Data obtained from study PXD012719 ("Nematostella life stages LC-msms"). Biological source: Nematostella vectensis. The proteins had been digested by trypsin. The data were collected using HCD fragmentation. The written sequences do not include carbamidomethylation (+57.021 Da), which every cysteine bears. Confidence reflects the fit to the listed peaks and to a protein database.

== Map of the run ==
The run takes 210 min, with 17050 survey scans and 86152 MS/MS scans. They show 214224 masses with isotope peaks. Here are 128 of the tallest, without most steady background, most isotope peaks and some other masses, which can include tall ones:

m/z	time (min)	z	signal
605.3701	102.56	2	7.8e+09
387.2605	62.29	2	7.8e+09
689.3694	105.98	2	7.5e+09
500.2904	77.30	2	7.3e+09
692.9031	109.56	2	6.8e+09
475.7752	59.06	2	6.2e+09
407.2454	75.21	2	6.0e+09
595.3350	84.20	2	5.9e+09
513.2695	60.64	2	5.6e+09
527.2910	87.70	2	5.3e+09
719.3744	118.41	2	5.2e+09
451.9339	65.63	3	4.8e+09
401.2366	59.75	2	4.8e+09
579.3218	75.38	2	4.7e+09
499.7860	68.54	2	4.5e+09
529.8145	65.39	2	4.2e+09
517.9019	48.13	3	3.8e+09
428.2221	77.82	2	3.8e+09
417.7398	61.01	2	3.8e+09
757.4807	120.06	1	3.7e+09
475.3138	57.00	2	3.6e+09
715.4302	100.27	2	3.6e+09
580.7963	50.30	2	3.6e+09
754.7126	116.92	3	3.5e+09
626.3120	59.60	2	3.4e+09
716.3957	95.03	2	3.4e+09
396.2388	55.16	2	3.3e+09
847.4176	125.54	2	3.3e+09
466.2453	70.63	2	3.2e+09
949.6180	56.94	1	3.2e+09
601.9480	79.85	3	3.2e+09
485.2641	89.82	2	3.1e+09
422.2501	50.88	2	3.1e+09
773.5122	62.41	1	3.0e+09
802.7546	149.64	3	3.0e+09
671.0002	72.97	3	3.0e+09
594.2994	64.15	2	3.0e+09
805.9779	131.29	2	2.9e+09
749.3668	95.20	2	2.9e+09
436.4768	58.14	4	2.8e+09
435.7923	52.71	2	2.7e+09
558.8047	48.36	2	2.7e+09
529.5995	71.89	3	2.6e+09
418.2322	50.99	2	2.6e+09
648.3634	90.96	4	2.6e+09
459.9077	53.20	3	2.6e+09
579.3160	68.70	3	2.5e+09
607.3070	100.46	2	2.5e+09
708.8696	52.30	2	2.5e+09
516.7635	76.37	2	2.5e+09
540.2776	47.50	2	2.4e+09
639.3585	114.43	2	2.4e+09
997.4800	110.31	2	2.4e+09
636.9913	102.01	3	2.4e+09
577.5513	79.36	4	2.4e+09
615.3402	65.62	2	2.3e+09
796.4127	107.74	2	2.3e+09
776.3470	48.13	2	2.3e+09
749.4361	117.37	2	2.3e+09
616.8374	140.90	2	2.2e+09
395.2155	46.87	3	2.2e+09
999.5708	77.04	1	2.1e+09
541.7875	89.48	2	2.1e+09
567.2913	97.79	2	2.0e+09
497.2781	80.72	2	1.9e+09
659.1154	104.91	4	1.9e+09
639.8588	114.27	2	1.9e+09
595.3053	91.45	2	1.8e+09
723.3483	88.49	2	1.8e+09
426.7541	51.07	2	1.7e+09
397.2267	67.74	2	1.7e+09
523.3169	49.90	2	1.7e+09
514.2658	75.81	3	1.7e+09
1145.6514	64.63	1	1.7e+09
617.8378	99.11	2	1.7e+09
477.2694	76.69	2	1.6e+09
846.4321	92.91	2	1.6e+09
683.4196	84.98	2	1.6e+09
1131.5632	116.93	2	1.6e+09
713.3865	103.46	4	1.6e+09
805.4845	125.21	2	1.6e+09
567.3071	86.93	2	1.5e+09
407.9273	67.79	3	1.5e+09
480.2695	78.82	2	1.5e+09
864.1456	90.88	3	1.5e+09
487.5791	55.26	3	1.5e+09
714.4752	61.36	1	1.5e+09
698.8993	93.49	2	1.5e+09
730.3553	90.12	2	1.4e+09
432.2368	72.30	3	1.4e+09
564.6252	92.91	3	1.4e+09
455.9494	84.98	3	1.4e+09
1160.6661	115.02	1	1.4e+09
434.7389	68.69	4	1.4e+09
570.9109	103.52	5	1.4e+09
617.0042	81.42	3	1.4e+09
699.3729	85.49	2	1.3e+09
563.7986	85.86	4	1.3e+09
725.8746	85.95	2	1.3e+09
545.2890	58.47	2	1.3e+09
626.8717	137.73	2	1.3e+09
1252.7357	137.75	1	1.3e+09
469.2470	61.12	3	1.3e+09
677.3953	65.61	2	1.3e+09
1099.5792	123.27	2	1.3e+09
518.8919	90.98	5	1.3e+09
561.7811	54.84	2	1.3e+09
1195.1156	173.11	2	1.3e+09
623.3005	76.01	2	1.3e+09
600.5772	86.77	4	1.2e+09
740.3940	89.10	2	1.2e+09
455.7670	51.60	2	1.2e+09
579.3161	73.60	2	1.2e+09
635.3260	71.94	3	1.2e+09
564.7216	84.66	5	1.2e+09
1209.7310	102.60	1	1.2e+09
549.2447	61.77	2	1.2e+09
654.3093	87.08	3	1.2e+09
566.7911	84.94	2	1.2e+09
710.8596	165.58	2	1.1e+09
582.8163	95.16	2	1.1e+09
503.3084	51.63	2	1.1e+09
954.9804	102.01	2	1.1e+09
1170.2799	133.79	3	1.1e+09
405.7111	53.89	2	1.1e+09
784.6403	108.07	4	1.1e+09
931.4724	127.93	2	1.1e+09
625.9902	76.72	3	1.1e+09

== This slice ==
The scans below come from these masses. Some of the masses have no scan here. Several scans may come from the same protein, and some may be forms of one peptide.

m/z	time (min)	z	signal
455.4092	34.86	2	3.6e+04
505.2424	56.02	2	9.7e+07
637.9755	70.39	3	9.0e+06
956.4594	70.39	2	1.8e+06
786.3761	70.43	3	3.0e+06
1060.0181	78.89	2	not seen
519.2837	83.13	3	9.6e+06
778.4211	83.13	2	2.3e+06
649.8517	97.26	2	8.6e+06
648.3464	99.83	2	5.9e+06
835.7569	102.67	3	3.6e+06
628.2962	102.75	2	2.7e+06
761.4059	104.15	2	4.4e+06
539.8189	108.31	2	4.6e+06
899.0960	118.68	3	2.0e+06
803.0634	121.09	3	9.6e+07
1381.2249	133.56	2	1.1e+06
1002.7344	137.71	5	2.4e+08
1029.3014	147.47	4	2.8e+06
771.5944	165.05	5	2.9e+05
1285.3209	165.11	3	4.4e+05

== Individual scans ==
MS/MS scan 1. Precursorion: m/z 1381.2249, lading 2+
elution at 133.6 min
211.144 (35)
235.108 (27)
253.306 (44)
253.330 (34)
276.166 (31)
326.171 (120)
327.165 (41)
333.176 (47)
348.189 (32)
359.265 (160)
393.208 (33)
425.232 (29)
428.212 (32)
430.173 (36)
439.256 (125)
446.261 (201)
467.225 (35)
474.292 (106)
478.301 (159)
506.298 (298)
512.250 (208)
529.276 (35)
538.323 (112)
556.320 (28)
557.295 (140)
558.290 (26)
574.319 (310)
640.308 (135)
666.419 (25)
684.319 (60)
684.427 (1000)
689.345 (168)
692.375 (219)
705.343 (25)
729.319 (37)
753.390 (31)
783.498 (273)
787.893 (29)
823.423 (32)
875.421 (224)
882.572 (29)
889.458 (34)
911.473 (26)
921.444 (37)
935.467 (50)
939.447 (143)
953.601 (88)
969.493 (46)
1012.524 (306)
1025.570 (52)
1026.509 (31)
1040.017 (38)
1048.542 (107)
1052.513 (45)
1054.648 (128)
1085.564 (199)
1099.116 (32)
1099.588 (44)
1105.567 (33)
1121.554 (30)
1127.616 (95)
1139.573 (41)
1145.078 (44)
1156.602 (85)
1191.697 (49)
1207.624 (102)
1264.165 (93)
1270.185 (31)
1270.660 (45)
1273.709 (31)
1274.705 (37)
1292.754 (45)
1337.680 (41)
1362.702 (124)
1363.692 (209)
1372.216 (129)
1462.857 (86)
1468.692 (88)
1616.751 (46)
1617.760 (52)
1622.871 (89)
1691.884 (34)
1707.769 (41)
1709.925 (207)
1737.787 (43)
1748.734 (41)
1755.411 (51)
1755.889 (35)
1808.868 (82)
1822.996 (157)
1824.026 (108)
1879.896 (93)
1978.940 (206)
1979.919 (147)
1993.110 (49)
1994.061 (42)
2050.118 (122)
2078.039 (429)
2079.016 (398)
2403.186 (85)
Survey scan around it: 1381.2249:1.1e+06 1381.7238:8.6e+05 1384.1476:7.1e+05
Marked peaks: y3 at 359.265 | y4 at 474.292 | y6 at 684.427 | y7 at 783.498 | y8 at 882.572 | y9 at 953.601 | y10 at 1054.648 | y11 at 1191.697 | y12 at 1292.754 | y14 at 1462.857 | y15 at 1622.871 | y16 at 1709.925 | y17 at 1822.996 | y19 at 1993.110 | y20 at 2050.118 | y20++ at 1025.570 | y21++ at 1099.116 | y22++ at 1127.616 | y23++ at 1207.624 | y24++ at 1264.165 | b2 at 235.108 | b3 at 348.189 | b9 at 939.447 | b10 at 1052.513 | b11 at 1139.573 | b16 at 1707.769 | b17 at 1808.868 | b18 at 1879.896 | b19 at 1978.940 | b20 at 2078.039 | b23 at 2403.186 | y6-H2O at 666.419 | y16-H2O at 1691.884 | b9-H2O at 921.444 | b11-H2O at 1121.554 | prec-H2O++ at 1372.216 | internal PL at 211.144 | internal PLD at 326.171 | internal PLDL at 439.256 | internal PLDLV at 538.323
Sequence: YALCGFGGILSCGLTHTAVVPLDLVK
Reliability: 99%
Source protein: Phosphate carrier protein, mitochondrial (NEMVEDRAFT_v1g194342, A7SWV8)

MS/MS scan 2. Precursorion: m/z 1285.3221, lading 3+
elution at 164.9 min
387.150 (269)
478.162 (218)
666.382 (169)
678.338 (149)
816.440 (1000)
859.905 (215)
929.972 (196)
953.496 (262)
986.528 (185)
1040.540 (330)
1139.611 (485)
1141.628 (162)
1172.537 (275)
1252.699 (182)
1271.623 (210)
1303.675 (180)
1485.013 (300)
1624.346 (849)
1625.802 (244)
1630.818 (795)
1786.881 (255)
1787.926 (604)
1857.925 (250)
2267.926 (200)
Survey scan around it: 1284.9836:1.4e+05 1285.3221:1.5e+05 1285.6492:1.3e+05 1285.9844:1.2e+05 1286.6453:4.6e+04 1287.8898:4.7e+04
Marked peaks: y8 at 816.440 | y9 at 953.496 | y10 at 1040.540 | y11 at 1139.611 | y12 at 1252.699 | y15 at 1630.818 | y17 at 1786.881 | y18 at 1857.925 | b4 at 478.162 | b10 at 1172.537 | b11 at 1271.623 | b16++ at 859.905 | b12-NH3++ at 678.338 | internal PEQLVV at 666.382
Sequence: SECTKPEQLVVTFAAGYIAGVFCAIVSHPADTVVSK via the M+2 peak
Reliability: 90%
Source protein: Phosphate carrier protein, mitochondrial (NEMVEDRAFT_v1g194342, A7SWV8)

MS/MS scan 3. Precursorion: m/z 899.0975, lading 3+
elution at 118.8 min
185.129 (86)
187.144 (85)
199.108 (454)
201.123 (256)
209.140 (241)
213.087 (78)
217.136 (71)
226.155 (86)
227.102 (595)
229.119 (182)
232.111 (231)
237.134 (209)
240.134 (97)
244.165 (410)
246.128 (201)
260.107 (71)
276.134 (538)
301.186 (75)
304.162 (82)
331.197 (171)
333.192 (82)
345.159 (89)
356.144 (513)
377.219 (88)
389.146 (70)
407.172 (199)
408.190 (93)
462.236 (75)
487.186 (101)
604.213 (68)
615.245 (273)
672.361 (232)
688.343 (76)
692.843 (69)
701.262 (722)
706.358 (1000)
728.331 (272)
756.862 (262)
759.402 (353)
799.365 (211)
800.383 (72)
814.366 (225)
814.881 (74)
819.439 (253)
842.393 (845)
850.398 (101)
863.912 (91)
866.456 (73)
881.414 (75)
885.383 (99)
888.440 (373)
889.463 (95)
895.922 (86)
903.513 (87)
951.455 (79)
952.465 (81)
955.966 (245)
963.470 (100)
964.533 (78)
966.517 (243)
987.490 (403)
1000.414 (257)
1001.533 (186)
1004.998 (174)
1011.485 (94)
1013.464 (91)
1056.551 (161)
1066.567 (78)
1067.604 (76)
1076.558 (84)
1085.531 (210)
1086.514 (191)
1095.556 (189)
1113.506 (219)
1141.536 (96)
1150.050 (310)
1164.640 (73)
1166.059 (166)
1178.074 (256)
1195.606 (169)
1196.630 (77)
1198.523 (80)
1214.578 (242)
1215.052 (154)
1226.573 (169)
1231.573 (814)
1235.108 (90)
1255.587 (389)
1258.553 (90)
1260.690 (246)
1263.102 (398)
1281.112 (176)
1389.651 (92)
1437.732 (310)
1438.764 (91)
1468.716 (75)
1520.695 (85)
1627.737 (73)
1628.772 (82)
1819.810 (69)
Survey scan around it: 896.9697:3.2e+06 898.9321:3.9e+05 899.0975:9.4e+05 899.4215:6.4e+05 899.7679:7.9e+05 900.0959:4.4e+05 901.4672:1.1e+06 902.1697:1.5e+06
Marked peaks: y2 at 244.165 | y3 at 331.197 | y4 at 462.236 | y6 at 706.358 | y7 at 819.439 | y8 at 966.517 | y9 at 1095.556 | y10 at 1255.587 | y12++ at 756.862 | y13 at 1627.737 | y13++ at 814.366 | y14++ at 863.912 | y16++ at 955.966 | y18++ at 1085.531 | y19++ at 1150.050 | y20++ at 1214.578 | y21++ at 1263.102 | y21+++ at 842.393 | b21++ at 1226.573 | y2-H2O at 226.155 | y6-H2O at 688.343 | y17-NH3++ at 1011.485 | y19-NH3++ at 1141.536 | b8-NH3 at 881.414 | b9-H2O at 951.455 | internal PEE at 356.144 | internal EMQ at 389.146 | internal PEEM at 487.186 | internal PEEMQ at 615.245 | internal PEEMQL at 728.331 | b9-H2O iso1 at 952.465
Sequence: AVPEEMQLAVDEKCEFLPFMSPK
Reliability: 99%
Source protein: Dihydropyrimidine dehydrogenase [NADP(+)] (NEMVEDRAFT_v1g190441, A7SJG5)

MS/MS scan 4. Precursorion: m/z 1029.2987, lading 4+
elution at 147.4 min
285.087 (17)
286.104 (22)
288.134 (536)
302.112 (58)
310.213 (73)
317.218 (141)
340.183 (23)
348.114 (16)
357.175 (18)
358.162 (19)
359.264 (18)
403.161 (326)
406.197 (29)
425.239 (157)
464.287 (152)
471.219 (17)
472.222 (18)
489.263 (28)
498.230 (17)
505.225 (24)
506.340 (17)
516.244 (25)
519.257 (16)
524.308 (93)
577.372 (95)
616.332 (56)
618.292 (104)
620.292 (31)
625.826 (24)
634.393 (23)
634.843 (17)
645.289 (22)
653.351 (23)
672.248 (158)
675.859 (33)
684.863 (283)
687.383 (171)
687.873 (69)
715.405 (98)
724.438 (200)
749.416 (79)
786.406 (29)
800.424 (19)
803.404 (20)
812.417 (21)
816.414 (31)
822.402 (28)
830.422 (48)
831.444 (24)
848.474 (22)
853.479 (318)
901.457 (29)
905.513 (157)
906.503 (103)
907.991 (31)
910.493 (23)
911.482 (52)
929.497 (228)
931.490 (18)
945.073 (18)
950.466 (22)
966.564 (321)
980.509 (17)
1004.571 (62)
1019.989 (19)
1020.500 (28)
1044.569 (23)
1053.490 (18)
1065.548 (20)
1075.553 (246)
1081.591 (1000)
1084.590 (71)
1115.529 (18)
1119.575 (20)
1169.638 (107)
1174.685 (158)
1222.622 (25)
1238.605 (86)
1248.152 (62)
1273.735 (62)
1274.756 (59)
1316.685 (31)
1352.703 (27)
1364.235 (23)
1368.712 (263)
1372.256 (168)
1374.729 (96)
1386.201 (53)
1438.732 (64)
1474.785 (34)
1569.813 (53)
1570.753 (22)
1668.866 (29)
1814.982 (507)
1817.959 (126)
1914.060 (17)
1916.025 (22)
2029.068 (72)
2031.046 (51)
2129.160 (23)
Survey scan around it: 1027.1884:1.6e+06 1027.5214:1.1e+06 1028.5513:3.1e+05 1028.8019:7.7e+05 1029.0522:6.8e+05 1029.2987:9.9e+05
Marked peaks: none
Sequence: no reliable match

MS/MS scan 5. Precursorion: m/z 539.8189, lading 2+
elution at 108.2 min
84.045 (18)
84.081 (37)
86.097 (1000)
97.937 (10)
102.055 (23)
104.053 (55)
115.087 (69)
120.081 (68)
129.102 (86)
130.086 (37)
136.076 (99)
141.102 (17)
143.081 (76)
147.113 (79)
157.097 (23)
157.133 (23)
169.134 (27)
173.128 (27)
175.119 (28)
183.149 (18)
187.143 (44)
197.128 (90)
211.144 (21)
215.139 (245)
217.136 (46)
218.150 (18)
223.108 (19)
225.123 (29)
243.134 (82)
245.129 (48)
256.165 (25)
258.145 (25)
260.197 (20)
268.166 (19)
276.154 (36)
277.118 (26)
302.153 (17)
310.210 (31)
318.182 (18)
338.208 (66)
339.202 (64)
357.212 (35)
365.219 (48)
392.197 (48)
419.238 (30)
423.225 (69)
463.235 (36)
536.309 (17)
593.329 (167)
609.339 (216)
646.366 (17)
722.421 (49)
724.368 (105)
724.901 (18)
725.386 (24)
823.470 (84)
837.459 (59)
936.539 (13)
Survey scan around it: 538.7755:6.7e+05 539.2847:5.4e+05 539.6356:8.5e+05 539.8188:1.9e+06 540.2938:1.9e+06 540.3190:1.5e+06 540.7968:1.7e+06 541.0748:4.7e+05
Marked peaks: y1 at 147.113 | y2 at 218.150 | y3 at 365.219 | y5 at 609.339 | y6 at 722.421 | y7 at 823.470 | b2 at 143.081 | b3 at 256.165 | b4 at 357.212 | y1-H2O at 129.102 | y1-NH3 at 130.086 | b4-H2O at 339.202 | a2 at 115.087 | internal IP-CO at 183.149 | internal IT-CO at 187.143 | internal IT-H2O at 197.128 | internal IP at 211.144 | internal IT at 215.139 | internal PF at 245.129 | internal PFF at 392.197 | internal PFFA at 463.235 | imm. K-NH3 at 84.081 | imm. L/I at 86.097 | imm. F at 120.081
Sequence: AAITIPFFAK
Reliability: 99%
Source protein: Dihydropyrimidine dehydrogenase [NADP(+)] (NEMVEDRAFT_v1g190441, A7SJG5)

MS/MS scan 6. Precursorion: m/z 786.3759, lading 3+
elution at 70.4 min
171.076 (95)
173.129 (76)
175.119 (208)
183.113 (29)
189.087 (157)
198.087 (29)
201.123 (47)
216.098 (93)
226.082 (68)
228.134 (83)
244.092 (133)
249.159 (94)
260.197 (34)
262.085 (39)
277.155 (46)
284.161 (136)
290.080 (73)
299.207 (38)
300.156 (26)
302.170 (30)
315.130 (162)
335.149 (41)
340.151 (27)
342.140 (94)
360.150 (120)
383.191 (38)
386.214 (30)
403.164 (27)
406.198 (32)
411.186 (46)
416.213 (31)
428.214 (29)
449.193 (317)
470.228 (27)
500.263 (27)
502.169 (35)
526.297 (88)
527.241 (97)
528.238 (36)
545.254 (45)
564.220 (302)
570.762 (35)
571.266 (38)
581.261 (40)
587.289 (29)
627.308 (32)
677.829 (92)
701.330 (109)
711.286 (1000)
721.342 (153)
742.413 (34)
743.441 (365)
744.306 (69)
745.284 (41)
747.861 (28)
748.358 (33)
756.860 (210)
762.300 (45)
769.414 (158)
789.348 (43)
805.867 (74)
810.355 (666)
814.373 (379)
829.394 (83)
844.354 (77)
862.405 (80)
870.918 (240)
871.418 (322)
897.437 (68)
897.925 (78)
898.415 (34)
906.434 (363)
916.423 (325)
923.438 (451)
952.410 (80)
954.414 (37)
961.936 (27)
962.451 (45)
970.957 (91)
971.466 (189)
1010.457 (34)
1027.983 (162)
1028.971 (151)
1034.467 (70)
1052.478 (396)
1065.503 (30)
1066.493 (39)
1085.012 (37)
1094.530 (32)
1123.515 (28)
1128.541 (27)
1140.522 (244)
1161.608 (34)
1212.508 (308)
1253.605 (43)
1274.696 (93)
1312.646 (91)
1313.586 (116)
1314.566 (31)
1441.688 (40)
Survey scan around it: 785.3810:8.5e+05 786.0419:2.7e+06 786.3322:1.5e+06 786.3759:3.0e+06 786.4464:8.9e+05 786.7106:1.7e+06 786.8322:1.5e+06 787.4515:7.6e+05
Marked peaks: y1 at 175.119 | y4 at 386.214 | y6 at 500.263 | y7 at 587.289 | y8 at 701.330 | y9 at 829.394 | y10 at 916.423 | y11++ at 527.241 | y12 at 1140.522 | y12++ at 570.762 | y13 at 1253.605 | y13++ at 627.308 | y14++ at 677.829 | y15 at 1441.688 | y15++ at 721.342 | y16++ at 756.860 | y17++ at 814.373 | y18++ at 870.918 | y19++ at 906.434 | y20++ at 970.957 | y21++ at 1027.983 | b2 at 189.087 | b3 at 302.170 | b4 at 416.213 | b5 at 545.254 | y9-H2O++ at 406.198 | y16-H2O++ at 747.861 | y16-NH3++ at 748.358 | y17-NH3++ at 805.867 | y18-NH3++ at 862.405 | y19-NH3++ at 897.925 | y20-H2O++ at 961.936 | y20-NH3++ at 962.451 | b2-H2O at 171.076 | b3-H2O at 284.161 | b5-NH3 at 528.238 | b9-H2O at 897.437 | b9-NH3 at 898.415 | internal ALD at 300.156 | internal NEA at 315.130 | internal LNEA at 428.214 | y12++ iso1 at 571.266 | y18++ iso1 at 871.418 | y20++ iso1 at 971.466
Sequence: TSLNEALDASTLSHSQNSGGGPGR via the M+1 peak
Reliability: 99%
Source protein: Conserved oligomeric Golgi complex subunit 5 helical domain-containing protein (NEMVEDRAFT_v1g98402, A7RYX8)

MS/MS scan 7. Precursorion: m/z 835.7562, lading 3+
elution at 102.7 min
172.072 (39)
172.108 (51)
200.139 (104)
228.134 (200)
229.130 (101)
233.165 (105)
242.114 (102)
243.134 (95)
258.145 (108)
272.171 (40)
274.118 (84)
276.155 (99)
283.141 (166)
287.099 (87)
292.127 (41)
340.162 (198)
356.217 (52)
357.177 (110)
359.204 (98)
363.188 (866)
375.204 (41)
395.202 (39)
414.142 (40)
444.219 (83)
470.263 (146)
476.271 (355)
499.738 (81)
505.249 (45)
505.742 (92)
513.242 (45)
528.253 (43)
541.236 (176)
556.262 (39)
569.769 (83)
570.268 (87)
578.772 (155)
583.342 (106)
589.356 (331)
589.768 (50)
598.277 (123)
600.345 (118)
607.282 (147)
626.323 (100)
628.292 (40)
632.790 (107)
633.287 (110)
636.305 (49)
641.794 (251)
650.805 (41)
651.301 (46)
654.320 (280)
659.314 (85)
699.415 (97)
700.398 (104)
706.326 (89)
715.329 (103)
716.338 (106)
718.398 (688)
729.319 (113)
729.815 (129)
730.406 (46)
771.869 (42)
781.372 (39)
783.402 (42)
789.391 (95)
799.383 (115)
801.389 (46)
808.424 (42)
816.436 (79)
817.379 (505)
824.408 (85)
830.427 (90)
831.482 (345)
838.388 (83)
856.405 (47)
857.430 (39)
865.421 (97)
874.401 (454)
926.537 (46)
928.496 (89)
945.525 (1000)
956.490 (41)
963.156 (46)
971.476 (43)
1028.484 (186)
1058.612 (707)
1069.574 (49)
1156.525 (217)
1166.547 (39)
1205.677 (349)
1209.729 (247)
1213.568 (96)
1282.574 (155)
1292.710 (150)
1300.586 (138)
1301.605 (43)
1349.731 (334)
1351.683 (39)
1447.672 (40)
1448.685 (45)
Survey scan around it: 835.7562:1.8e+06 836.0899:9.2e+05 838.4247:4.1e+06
Marked peaks: y2 at 276.155 | y3 at 363.188 | y4 at 476.271 | y5 at 589.356 | y6 at 718.398 | y7 at 831.482 | y8 at 945.525 | y9 at 1058.612 | y10 at 1205.677 | y11 at 1292.710 | y12 at 1349.731 | y15++ at 816.436 | b6 at 541.236 | b7 at 654.320 | b8 at 817.379 | b9 at 874.401 | b11 at 1028.484 | b12++ at 578.772 | b13 at 1213.568 | b13++ at 607.282 | b14 at 1300.586 | b14++ at 650.805 | b15 at 1447.672 | y2-H2O at 258.145 | y8-NH3 at 928.496 | b3-H2O at 242.114 | b7-H2O at 636.305 | b11-H2O++ at 505.742 | b12-H2O++ at 569.769 | b13-H2O++ at 598.277 | b14-H2O at 1282.574 | b14-H2O++ at 641.794 | b15-H2O++ at 715.329 | b16-H2O++ at 771.869 | a6 at 513.242 | a7 at 626.323 | a8 at 789.391 | internal LN-CO at 200.139 | internal LN at 228.134 | internal IE at 243.134 | internal GSF-H2O at 274.118 | internal PGQ at 283.141 | internal GSF at 292.127 | internal GPGQ at 340.162 | internal IEL at 356.217 | internal NIE at 357.177 | internal FLN at 375.204 | internal SGHL at 395.202 | internal LNIE at 470.263 | b12-H2O++ iso1 at 570.268 | b14++ iso1 at 651.301 | b15 iso1 at 1448.685
Sequence: GTTSGHLYGPGQGSFLNIELISEK
Reliability: 99%
Source protein: Dihydropyrimidine dehydrogenase [NADP(+)] (NEMVEDRAFT_v1g190441, A7SJG5)

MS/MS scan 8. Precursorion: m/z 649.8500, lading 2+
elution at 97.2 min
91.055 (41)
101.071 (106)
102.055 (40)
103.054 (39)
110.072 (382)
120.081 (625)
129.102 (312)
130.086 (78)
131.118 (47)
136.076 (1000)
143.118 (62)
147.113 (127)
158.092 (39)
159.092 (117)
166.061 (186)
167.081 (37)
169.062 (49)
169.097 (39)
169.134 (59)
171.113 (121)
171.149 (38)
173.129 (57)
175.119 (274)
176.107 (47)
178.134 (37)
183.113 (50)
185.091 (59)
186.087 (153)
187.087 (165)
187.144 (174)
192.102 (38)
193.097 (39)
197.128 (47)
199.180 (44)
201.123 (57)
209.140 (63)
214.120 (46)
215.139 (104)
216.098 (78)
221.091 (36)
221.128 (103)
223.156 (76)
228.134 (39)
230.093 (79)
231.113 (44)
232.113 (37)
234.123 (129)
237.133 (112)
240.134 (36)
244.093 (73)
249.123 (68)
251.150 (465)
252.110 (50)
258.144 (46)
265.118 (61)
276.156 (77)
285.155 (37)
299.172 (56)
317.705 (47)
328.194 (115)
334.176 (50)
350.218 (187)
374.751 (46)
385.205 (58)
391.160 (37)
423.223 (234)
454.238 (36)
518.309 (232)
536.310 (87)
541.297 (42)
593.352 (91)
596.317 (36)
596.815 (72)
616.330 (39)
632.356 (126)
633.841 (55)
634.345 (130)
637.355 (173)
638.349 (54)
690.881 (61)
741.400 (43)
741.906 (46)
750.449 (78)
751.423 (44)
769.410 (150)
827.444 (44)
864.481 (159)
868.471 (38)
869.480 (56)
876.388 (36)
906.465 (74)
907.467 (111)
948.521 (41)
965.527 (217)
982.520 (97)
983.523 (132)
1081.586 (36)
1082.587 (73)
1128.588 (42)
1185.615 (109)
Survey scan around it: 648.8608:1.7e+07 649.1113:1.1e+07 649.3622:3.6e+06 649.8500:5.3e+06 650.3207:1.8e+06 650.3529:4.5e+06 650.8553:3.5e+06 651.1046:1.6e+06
Marked peaks: y1 at 147.113 | y2 at 276.156 | y3 at 423.223 | y4 at 536.310 | y5 at 637.355 | y7 at 864.481 | y8 at 965.527 | y9 at 1128.588 | y10 at 1185.615 | b2 at 171.113 | b3 at 334.176 | y1-H2O at 129.102 | y1-NH3 at 130.086 | y2-H2O at 258.144 | a2 at 143.118 | imm. E at 102.055 | imm. F at 120.081 | imm. Y at 136.076
Sequence: LGYTNLTIFEK
Reliability: 99%
Source protein: Dihydropyrimidine dehydrogenase [NADP(+)] (NEMVEDRAFT_v1g190441, A7SJG5)
Probably co-isolated: LHVKPSISTFTLGQVNVHNPFVR (4+), giving y1 at 175.119 | b2 at 251.150 | b3 at 350.218 | y4 at 518.309 | y6 at 769.410 | y8 at 982.520 | y9 at 1081.586

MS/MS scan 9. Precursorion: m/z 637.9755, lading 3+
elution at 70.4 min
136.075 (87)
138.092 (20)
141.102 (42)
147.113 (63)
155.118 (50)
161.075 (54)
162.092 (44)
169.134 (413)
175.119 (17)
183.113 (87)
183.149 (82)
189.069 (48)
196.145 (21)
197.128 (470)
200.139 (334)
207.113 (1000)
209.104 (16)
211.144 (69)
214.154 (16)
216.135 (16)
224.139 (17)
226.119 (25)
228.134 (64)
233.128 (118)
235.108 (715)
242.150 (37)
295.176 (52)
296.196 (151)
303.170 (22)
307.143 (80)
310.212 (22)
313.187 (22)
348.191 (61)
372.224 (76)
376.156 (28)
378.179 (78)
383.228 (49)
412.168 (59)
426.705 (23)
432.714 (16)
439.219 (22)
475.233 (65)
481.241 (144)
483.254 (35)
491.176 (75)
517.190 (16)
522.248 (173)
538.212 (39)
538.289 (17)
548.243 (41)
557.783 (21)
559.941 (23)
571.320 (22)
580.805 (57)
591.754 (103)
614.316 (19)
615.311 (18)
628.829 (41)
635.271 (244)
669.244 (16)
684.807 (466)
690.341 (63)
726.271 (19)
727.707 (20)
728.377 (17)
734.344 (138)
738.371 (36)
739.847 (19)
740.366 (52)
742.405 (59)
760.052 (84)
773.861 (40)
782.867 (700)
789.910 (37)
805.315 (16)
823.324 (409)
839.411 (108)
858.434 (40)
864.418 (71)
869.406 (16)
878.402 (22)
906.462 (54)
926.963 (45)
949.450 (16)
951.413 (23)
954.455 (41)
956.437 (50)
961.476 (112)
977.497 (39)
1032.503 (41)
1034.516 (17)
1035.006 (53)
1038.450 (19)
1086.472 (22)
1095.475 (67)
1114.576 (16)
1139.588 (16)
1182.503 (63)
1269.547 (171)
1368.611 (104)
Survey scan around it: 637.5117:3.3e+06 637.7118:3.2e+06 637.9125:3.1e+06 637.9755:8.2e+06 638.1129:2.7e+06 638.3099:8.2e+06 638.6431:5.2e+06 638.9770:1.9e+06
Marked peaks: y1 at 147.113 | y2 at 307.143 | y3 at 378.179 | y4 at 538.212 | y5 at 669.244 | y6 at 726.271 | y7 at 823.324 | y7++ at 412.168 | y8 at 951.413 | y9 at 1038.450 | y10 at 1095.475 | y10++ at 548.243 | y11 at 1182.503 | y11++ at 591.754 | y12 at 1269.547 | y12++ at 635.271 | y13 at 1368.611 | y13++ at 684.807 | y14++ at 734.344 | y15++ at 782.867 | y15+++ at 522.248 | y16++ at 839.411 | y16+++ at 559.941 | b2 at 235.108 | b3 at 348.191 | y15-H2O++ at 773.861 | a2 at 207.113 | internal GM-CO at 161.075 | internal PV-CO at 169.134 | internal LP-CO at 183.149 | internal GM at 189.069 | internal PV at 197.128 | internal LP at 211.144 | internal SK at 216.135 | internal SKP-H2O at 295.176 | internal PVV at 296.196 | internal LPV at 310.212 | internal SKP at 313.187 | internal PVVS at 383.228 | internal PGMCA at 517.190
Sequence: SFLPVVSSGSKPGMCACK
Reliability: 99%
Source protein: Dihydropyrimidine dehydrogenase [NADP(+)] (NEMVEDRAFT_v1g190441, A7SJG5)

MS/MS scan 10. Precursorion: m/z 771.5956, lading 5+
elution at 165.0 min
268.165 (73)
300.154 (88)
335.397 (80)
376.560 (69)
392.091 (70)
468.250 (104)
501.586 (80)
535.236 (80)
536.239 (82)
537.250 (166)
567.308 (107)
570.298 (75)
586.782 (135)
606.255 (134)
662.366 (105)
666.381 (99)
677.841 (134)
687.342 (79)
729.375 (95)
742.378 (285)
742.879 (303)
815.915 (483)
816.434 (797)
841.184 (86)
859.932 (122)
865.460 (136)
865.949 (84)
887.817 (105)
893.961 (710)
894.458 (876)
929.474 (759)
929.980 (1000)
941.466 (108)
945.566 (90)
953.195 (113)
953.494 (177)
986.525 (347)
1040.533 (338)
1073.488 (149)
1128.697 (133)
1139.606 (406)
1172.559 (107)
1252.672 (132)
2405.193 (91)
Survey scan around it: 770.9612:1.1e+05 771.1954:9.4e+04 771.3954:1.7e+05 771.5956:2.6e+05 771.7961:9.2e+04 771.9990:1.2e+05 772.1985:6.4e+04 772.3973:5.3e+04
Marked peaks: y8 at 816.434 | y9 at 953.494 | y10 at 1040.533 | y11 at 1139.606 | y11++ at 570.298 | y12 at 1252.672 | y13++ at 662.366 | y14++ at 742.378 | y15++ at 815.915 | y16++ at 865.460 | y17++ at 893.961 | y18++ at 929.474 | b5 at 606.255 | b9 at 1073.488 | b9++ at 537.250 | b10 at 1172.559 | b10++ at 586.782 | b16++ at 859.932 | b17++ at 941.466 | y9-H2O++ at 468.250 | b12-H2O++ at 677.841 | internal PEQLV at 567.308 | internal PEQLVV at 666.381 | y14++ iso1 at 742.879 | y17++ iso1 at 894.458 | y18++ iso1 at 929.980
Sequence: SECTKPEQLVVTFAAGYIAGVFCAIVSHPADTVVSK via the M+2 peak
Reliability: 90%
Source protein: Phosphate carrier protein, mitochondrial (NEMVEDRAFT_v1g194342, A7SWV8)

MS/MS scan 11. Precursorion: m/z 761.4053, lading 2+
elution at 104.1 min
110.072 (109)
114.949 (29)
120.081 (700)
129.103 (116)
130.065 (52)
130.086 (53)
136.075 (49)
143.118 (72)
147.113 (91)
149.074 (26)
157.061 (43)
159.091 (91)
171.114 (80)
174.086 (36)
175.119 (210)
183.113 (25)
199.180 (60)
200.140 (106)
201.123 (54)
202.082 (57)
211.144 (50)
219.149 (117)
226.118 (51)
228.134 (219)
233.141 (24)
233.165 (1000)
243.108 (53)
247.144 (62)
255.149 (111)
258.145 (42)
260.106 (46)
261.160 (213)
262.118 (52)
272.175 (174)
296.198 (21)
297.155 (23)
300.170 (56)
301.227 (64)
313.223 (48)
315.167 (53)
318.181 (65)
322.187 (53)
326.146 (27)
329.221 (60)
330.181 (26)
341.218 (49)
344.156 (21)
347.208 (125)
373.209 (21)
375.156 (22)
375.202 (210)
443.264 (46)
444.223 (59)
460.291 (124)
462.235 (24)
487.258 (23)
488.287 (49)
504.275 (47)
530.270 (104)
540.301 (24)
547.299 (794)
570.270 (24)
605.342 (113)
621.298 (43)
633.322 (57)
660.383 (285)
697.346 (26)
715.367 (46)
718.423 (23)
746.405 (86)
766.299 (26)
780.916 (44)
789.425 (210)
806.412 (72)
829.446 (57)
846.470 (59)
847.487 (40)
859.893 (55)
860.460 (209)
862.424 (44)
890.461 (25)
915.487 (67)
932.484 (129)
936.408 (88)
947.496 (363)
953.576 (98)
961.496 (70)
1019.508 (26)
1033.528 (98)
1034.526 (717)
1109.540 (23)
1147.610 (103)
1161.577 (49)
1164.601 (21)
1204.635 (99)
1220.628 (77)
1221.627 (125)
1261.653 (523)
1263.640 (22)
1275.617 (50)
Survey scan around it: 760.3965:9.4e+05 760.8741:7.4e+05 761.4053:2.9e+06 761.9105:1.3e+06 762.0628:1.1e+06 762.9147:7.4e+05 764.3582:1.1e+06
Marked peaks: y1 at 175.119 | y2 at 322.187 | y4 at 547.299 | y5 at 660.383 | y6 at 789.425 | y7 at 860.460 | y8 at 947.496 | y9 at 1034.526 | y10 at 1147.610 | y11 at 1204.635 | y12 at 1261.653 | b2 at 261.160 | b3 at 318.181 | b4 at 375.202 | b5 at 488.287 | b9 at 862.424 | y4-NH3 at 530.270 | b3-H2O at 300.170 | a2 at 233.165 | a4 at 347.208 | a5 at 460.291 | internal IG-CO at 143.118 | internal IG at 171.114 | internal LS-H2O at 183.113 | internal LS at 201.123 | internal IP at 211.144 | internal PQ at 226.118 | internal IGG at 228.134 | internal GLS at 258.145 | internal GGLS at 315.167 | internal IGGL at 341.218 | imm. F at 120.081
Sequence: FIGGLSSAEIPQFR
Reliability: 99%
Source protein: Dihydropyrimidine dehydrogenase [NADP(+)] (NEMVEDRAFT_v1g190441, A7SJG5)

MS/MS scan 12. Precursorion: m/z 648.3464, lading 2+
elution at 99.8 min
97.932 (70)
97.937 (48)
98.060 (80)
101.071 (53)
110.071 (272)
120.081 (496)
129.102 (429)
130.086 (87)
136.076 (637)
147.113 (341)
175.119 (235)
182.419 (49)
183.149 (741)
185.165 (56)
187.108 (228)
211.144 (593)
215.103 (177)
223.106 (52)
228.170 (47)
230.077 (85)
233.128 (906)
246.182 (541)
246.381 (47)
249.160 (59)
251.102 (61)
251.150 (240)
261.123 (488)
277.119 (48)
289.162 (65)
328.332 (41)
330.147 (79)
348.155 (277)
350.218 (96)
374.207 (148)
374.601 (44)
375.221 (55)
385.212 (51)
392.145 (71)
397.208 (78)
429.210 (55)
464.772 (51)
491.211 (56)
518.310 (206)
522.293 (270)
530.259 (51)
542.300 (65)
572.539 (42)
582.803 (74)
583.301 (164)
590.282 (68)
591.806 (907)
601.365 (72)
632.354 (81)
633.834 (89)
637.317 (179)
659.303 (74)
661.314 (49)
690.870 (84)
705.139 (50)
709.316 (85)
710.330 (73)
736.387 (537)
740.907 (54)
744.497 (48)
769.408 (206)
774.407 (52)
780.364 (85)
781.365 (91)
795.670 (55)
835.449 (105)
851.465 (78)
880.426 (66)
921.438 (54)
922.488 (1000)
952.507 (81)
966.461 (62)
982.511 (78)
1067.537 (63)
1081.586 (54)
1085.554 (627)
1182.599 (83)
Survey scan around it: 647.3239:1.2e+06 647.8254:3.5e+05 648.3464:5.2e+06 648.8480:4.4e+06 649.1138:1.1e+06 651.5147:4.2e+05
Marked peaks: y1 at 147.113 | y2 at 246.182 | y3 at 375.221 | y4 at 522.293 | y5 at 637.317 | y6 at 736.387 | y7 at 835.449 | y8 at 922.488 | y9 at 1085.554 | y10 at 1182.599 | y10++ at 591.806 | b2 at 211.144 | b3 at 374.207 | b7 at 774.407 | y1-H2O at 129.102 | y1-NH3 at 130.086 | y2-H2O at 228.170 | y9-H2O at 1067.537 | y10-H2O++ at 582.803 | b5-H2O at 542.300 | a2 at 183.149 | internal SV at 187.108 | internal VD at 215.103 | internal YS-CO at 223.106 | internal PY-CO at 233.128 | internal YS at 251.102 | internal PY at 261.123 | internal FE at 277.119 | internal PYS-H2O at 330.147 | internal PYS at 348.155 | internal DFE at 392.145 | internal VDFE at 491.211 | internal PYSVVD at 661.314 | imm. F at 120.081 | imm. Y at 136.076
Sequence: LPYSVVDFEVK
Reliability: 99%
Source protein: Dihydropyrimidine dehydrogenase [NADP(+)] (NEMVEDRAFT_v1g190441, A7SJG5)

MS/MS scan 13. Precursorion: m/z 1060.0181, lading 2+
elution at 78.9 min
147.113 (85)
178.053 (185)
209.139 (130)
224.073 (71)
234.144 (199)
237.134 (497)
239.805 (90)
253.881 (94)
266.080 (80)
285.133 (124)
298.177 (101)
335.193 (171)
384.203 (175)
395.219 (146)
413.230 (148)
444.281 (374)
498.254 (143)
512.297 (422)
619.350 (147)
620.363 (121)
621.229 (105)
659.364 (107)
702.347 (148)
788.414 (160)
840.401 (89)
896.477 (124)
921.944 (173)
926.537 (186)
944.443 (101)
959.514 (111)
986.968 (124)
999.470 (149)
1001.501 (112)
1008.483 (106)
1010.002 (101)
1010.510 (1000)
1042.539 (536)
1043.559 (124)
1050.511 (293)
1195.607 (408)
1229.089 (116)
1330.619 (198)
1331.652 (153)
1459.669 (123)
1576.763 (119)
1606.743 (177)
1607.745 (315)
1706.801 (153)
Marked peaks: y1 at 147.113 | y2 at 234.144 | y3 at 335.193 | y4 at 498.254 | y6 at 702.347 | y8 at 944.443 | y12 at 1330.619 | y13 at 1459.669 | y14 at 1606.743 | y16++ at 921.944 | b3 at 413.230 | b4 at 512.297 | b5 at 659.364 | b6 at 788.414 | y17-NH3++ at 986.968 | b3-H2O at 395.219 | prec-H2O++ at 1050.511 | internal FHV at 384.203 | y14 iso1 at 1607.745
Sequence: KFHVFEGLSEQNGFYTSK via the M+1 peak
Reliability: 99%
Source protein: Dihydropyrimidine dehydrogenase [NADP(+)] (NEMVEDRAFT_v1g190441, A7SJG5)

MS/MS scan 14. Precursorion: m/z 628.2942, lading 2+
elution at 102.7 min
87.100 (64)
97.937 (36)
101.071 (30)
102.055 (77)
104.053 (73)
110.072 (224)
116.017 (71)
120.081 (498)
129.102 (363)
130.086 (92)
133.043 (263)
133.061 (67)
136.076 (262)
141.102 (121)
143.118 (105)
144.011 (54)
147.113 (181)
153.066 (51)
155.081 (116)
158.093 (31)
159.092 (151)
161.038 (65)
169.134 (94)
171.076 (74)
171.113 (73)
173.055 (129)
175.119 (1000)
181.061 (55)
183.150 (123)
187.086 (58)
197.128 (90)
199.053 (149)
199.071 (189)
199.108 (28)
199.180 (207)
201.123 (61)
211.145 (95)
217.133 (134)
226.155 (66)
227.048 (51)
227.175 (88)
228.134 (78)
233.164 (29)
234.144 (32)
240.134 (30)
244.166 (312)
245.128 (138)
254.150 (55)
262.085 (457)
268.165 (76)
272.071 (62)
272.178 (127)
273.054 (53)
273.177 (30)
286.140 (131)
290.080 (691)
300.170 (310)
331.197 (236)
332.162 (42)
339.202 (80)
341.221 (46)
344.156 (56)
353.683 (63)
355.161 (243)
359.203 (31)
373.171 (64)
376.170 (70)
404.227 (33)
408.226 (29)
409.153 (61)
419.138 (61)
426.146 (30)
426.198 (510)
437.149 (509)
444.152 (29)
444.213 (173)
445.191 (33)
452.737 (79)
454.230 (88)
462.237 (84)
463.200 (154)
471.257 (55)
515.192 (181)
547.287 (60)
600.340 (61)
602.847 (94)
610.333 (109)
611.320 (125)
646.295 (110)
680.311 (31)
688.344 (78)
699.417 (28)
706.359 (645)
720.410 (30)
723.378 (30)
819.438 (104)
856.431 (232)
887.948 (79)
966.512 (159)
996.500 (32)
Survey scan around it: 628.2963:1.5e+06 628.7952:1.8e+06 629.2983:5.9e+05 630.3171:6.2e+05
Relative to scan 3, this peptide measures about 1439.70 Da lighter. The peaks in common include scan 3's y2, y3, y4, y6, y7 and y8.
Marked peaks: y1 at 147.113 | y2 at 244.166 | y3 at 331.197 | y4 at 462.237 | y6 at 706.359 | y6++ at 353.683 | y7 at 819.438 | y8 at 966.512 | b2 at 290.080 | b3 at 437.149 | y1-H2O at 129.102 | y1-NH3 at 130.086 | y2-H2O at 226.155 | y6-H2O at 688.344 | b2-H2O at 272.071 | b3-H2O at 419.138 | a1 at 133.043 | a2 at 262.085 | a3 at 409.153 | internal PFM at 376.170 | internal PFMS at 463.200 | imm. E at 102.055 | imm. M at 104.053 | imm. F at 120.081
Sequence: CEFLPFMSPK
Reliability: 99%
Source protein: Dihydropyrimidine dehydrogenase [NADP(+)] (NEMVEDRAFT_v1g190441, A7SJG5)

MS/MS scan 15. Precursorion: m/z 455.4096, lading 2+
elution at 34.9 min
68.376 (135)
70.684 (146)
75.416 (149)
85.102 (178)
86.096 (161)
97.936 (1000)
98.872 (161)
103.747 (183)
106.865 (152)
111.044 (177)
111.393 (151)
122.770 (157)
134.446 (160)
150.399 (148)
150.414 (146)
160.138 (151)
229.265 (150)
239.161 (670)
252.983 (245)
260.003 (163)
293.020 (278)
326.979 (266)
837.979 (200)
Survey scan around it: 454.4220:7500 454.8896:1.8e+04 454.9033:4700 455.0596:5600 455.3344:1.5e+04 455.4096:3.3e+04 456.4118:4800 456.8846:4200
Marked peaks: none
Sequence: unidentified

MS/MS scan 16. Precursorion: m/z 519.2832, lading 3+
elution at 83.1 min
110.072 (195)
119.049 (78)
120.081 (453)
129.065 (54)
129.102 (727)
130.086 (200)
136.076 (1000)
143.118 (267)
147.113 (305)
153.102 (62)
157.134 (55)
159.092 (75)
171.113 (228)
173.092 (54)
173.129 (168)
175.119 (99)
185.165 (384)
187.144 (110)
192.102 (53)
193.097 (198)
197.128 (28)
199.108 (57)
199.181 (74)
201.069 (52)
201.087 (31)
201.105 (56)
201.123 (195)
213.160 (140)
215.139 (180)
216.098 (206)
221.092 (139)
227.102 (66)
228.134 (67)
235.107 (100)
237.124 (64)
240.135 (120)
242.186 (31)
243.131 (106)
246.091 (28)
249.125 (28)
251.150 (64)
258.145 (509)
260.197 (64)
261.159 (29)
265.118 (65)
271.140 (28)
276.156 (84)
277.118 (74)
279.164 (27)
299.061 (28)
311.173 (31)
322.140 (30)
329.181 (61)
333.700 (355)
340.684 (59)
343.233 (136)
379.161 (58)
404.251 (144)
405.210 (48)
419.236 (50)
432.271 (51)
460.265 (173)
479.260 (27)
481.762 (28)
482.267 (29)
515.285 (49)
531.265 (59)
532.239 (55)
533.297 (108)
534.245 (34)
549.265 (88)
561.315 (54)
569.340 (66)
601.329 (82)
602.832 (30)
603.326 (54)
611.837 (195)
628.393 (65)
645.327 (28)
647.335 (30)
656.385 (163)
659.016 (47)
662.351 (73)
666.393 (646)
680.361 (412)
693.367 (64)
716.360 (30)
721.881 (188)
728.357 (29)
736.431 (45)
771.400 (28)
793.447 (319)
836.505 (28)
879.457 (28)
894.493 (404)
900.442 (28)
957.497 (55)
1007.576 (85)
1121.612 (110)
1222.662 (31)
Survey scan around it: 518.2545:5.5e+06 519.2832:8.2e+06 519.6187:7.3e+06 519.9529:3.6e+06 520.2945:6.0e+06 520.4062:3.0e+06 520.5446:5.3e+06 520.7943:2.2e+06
Relative to scan 8, this peptide measures about 257.14 Da heavier. The peaks in common include that scan's b2, y1 and y2. Moved by the same mass: scan 8's y3 to 680.361 (y5 here), y4 to 793.447 (y6 here), y5 to 894.493 (y7 here), y7 to 1121.612 (y9 here), y8 to 1222.662 (y10 here).
Marked peaks: y1 at 147.113 | y2 at 276.156 | y3 at 404.251 | y4 at 533.297 | y5 at 680.361 | y5++ at 340.684 | y6 at 793.447 | y7 at 894.493 | y8 at 1007.576 | y9 at 1121.612 | y9++ at 561.315 | y10 at 1222.662 | y10++ at 611.837 | y11++ at 693.367 | y12++ at 721.881 | b2 at 171.113 | b5 at 549.265 | b6 at 662.351 | y1-H2O at 129.102 | y1-NH3 at 130.086 | y2-H2O at 258.145 | y4-H2O at 515.285 | y10-H2O++ at 602.832 | y10-NH3++ at 603.326 | b2-H2O at 153.102 | b5-NH3 at 532.239 | b6-NH3 at 645.327 | a2 at 143.118 | internal LT-CO at 187.144 | internal GY-CO at 193.097 | internal LT-H2O at 197.128 | internal LT at 215.139 | internal TN at 216.098 | internal GY at 221.092 | internal NL at 228.134 | internal YT-CO at 237.124 | internal FE-CO at 249.125 | internal IF at 261.159 | internal YT at 265.118 | internal FE at 277.118 | internal TNL-H2O at 311.173 | internal GYT at 322.140 | internal TNL at 329.181 | internal YTN at 379.161 | internal FEK at 405.210 | imm. F at 120.081 | imm. Y at 136.076
Sequence: LGYTNLTIFEKEK
Reliability: 99%
Source protein: Dihydropyrimidine dehydrogenase [NADP(+)] (NEMVEDRAFT_v1g190441, A7SJG5)

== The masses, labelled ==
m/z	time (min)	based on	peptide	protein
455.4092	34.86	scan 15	no label	-
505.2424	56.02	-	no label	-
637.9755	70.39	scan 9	SFLPVVSSGSKPGMCACK	Dihydropyrimidine dehydrogenase [NADP(+)] (A7SJG5)
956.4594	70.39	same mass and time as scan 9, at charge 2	SFLPVVSSGSKPGMCACK	Dihydropyrimidine dehydrogenase [NADP(+)] (A7SJG5)
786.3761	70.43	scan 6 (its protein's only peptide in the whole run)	TSLNEALDASTLSHSQNSGGGPGR via the M+1 peak	Conserved oligomeric Golgi complex subunit 5 helical domain-containing protein (A7RYX8) (rests on one peptide)
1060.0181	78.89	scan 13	KFHVFEGLSEQNGFYTSK via the M+1 peak	Dihydropyrimidine dehydrogenase [NADP(+)] (A7SJG5)
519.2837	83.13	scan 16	LGYTNLTIFEKEK	Dihydropyrimidine dehydrogenase [NADP(+)] (A7SJG5)
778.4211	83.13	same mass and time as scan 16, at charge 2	LGYTNLTIFEKEK	Dihydropyrimidine dehydrogenase [NADP(+)] (A7SJG5)
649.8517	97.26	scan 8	LGYTNLTIFEK	Dihydropyrimidine dehydrogenase [NADP(+)] (A7SJG5)
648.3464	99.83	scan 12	LPYSVVDFEVK	Dihydropyrimidine dehydrogenase [NADP(+)] (A7SJG5)
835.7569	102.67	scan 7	GTTSGHLYGPGQGSFLNIELISEK	Dihydropyrimidine dehydrogenase [NADP(+)] (A7SJG5)
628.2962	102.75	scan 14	CEFLPFMSPK	Dihydropyrimidine dehydrogenase [NADP(+)] (A7SJG5)
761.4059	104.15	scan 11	FIGGLSSAEIPQFR	Dihydropyrimidine dehydrogenase [NADP(+)] (A7SJG5)
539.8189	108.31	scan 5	AAITIPFFAK	Dihydropyrimidine dehydrogenase [NADP(+)] (A7SJG5)
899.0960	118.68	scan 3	AVPEEMQLAVDEKCEFLPFMSPK	Dihydropyrimidine dehydrogenase [NADP(+)] (A7SJG5)
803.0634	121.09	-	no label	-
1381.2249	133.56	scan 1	YALCGFGGILSCGLTHTAVVPLDLVK	Phosphate carrier protein, mitochondrial (A7SWV8)
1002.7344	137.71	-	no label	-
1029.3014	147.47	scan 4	no label	-
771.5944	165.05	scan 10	SECTKPEQLVVTFAAGYIAGVFCAIVSHPADTVVSK via the M+2 peak	Phosphate carrier protein, mitochondrial (A7SWV8)
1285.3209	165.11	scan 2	SECTKPEQLVVTFAAGYIAGVFCAIVSHPADTVVSK via the M+2 peak	Phosphate carrier protein, mitochondrial (A7SWV8)

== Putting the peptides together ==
- Scans 1, 2 and 10: 2 peptides of Phosphate carrier protein, mitochondrial (NEMVEDRAFT_v1g194342, A7SWV8). These scans cover residues 55-80 and 245-280 of its 355 residues.
- Scans 3, 5, 7, 8, 9, 11, 12, 13, 14 and 16: 10 peptides of Dihydropyrimidine dehydrogenase [NADP(+)] (NEMVEDRAFT_v1g190441, A7SJG5). These scans cover residues 208-245, 290-325, 372-394, 593-616 and 700-709 of its 1081 residues.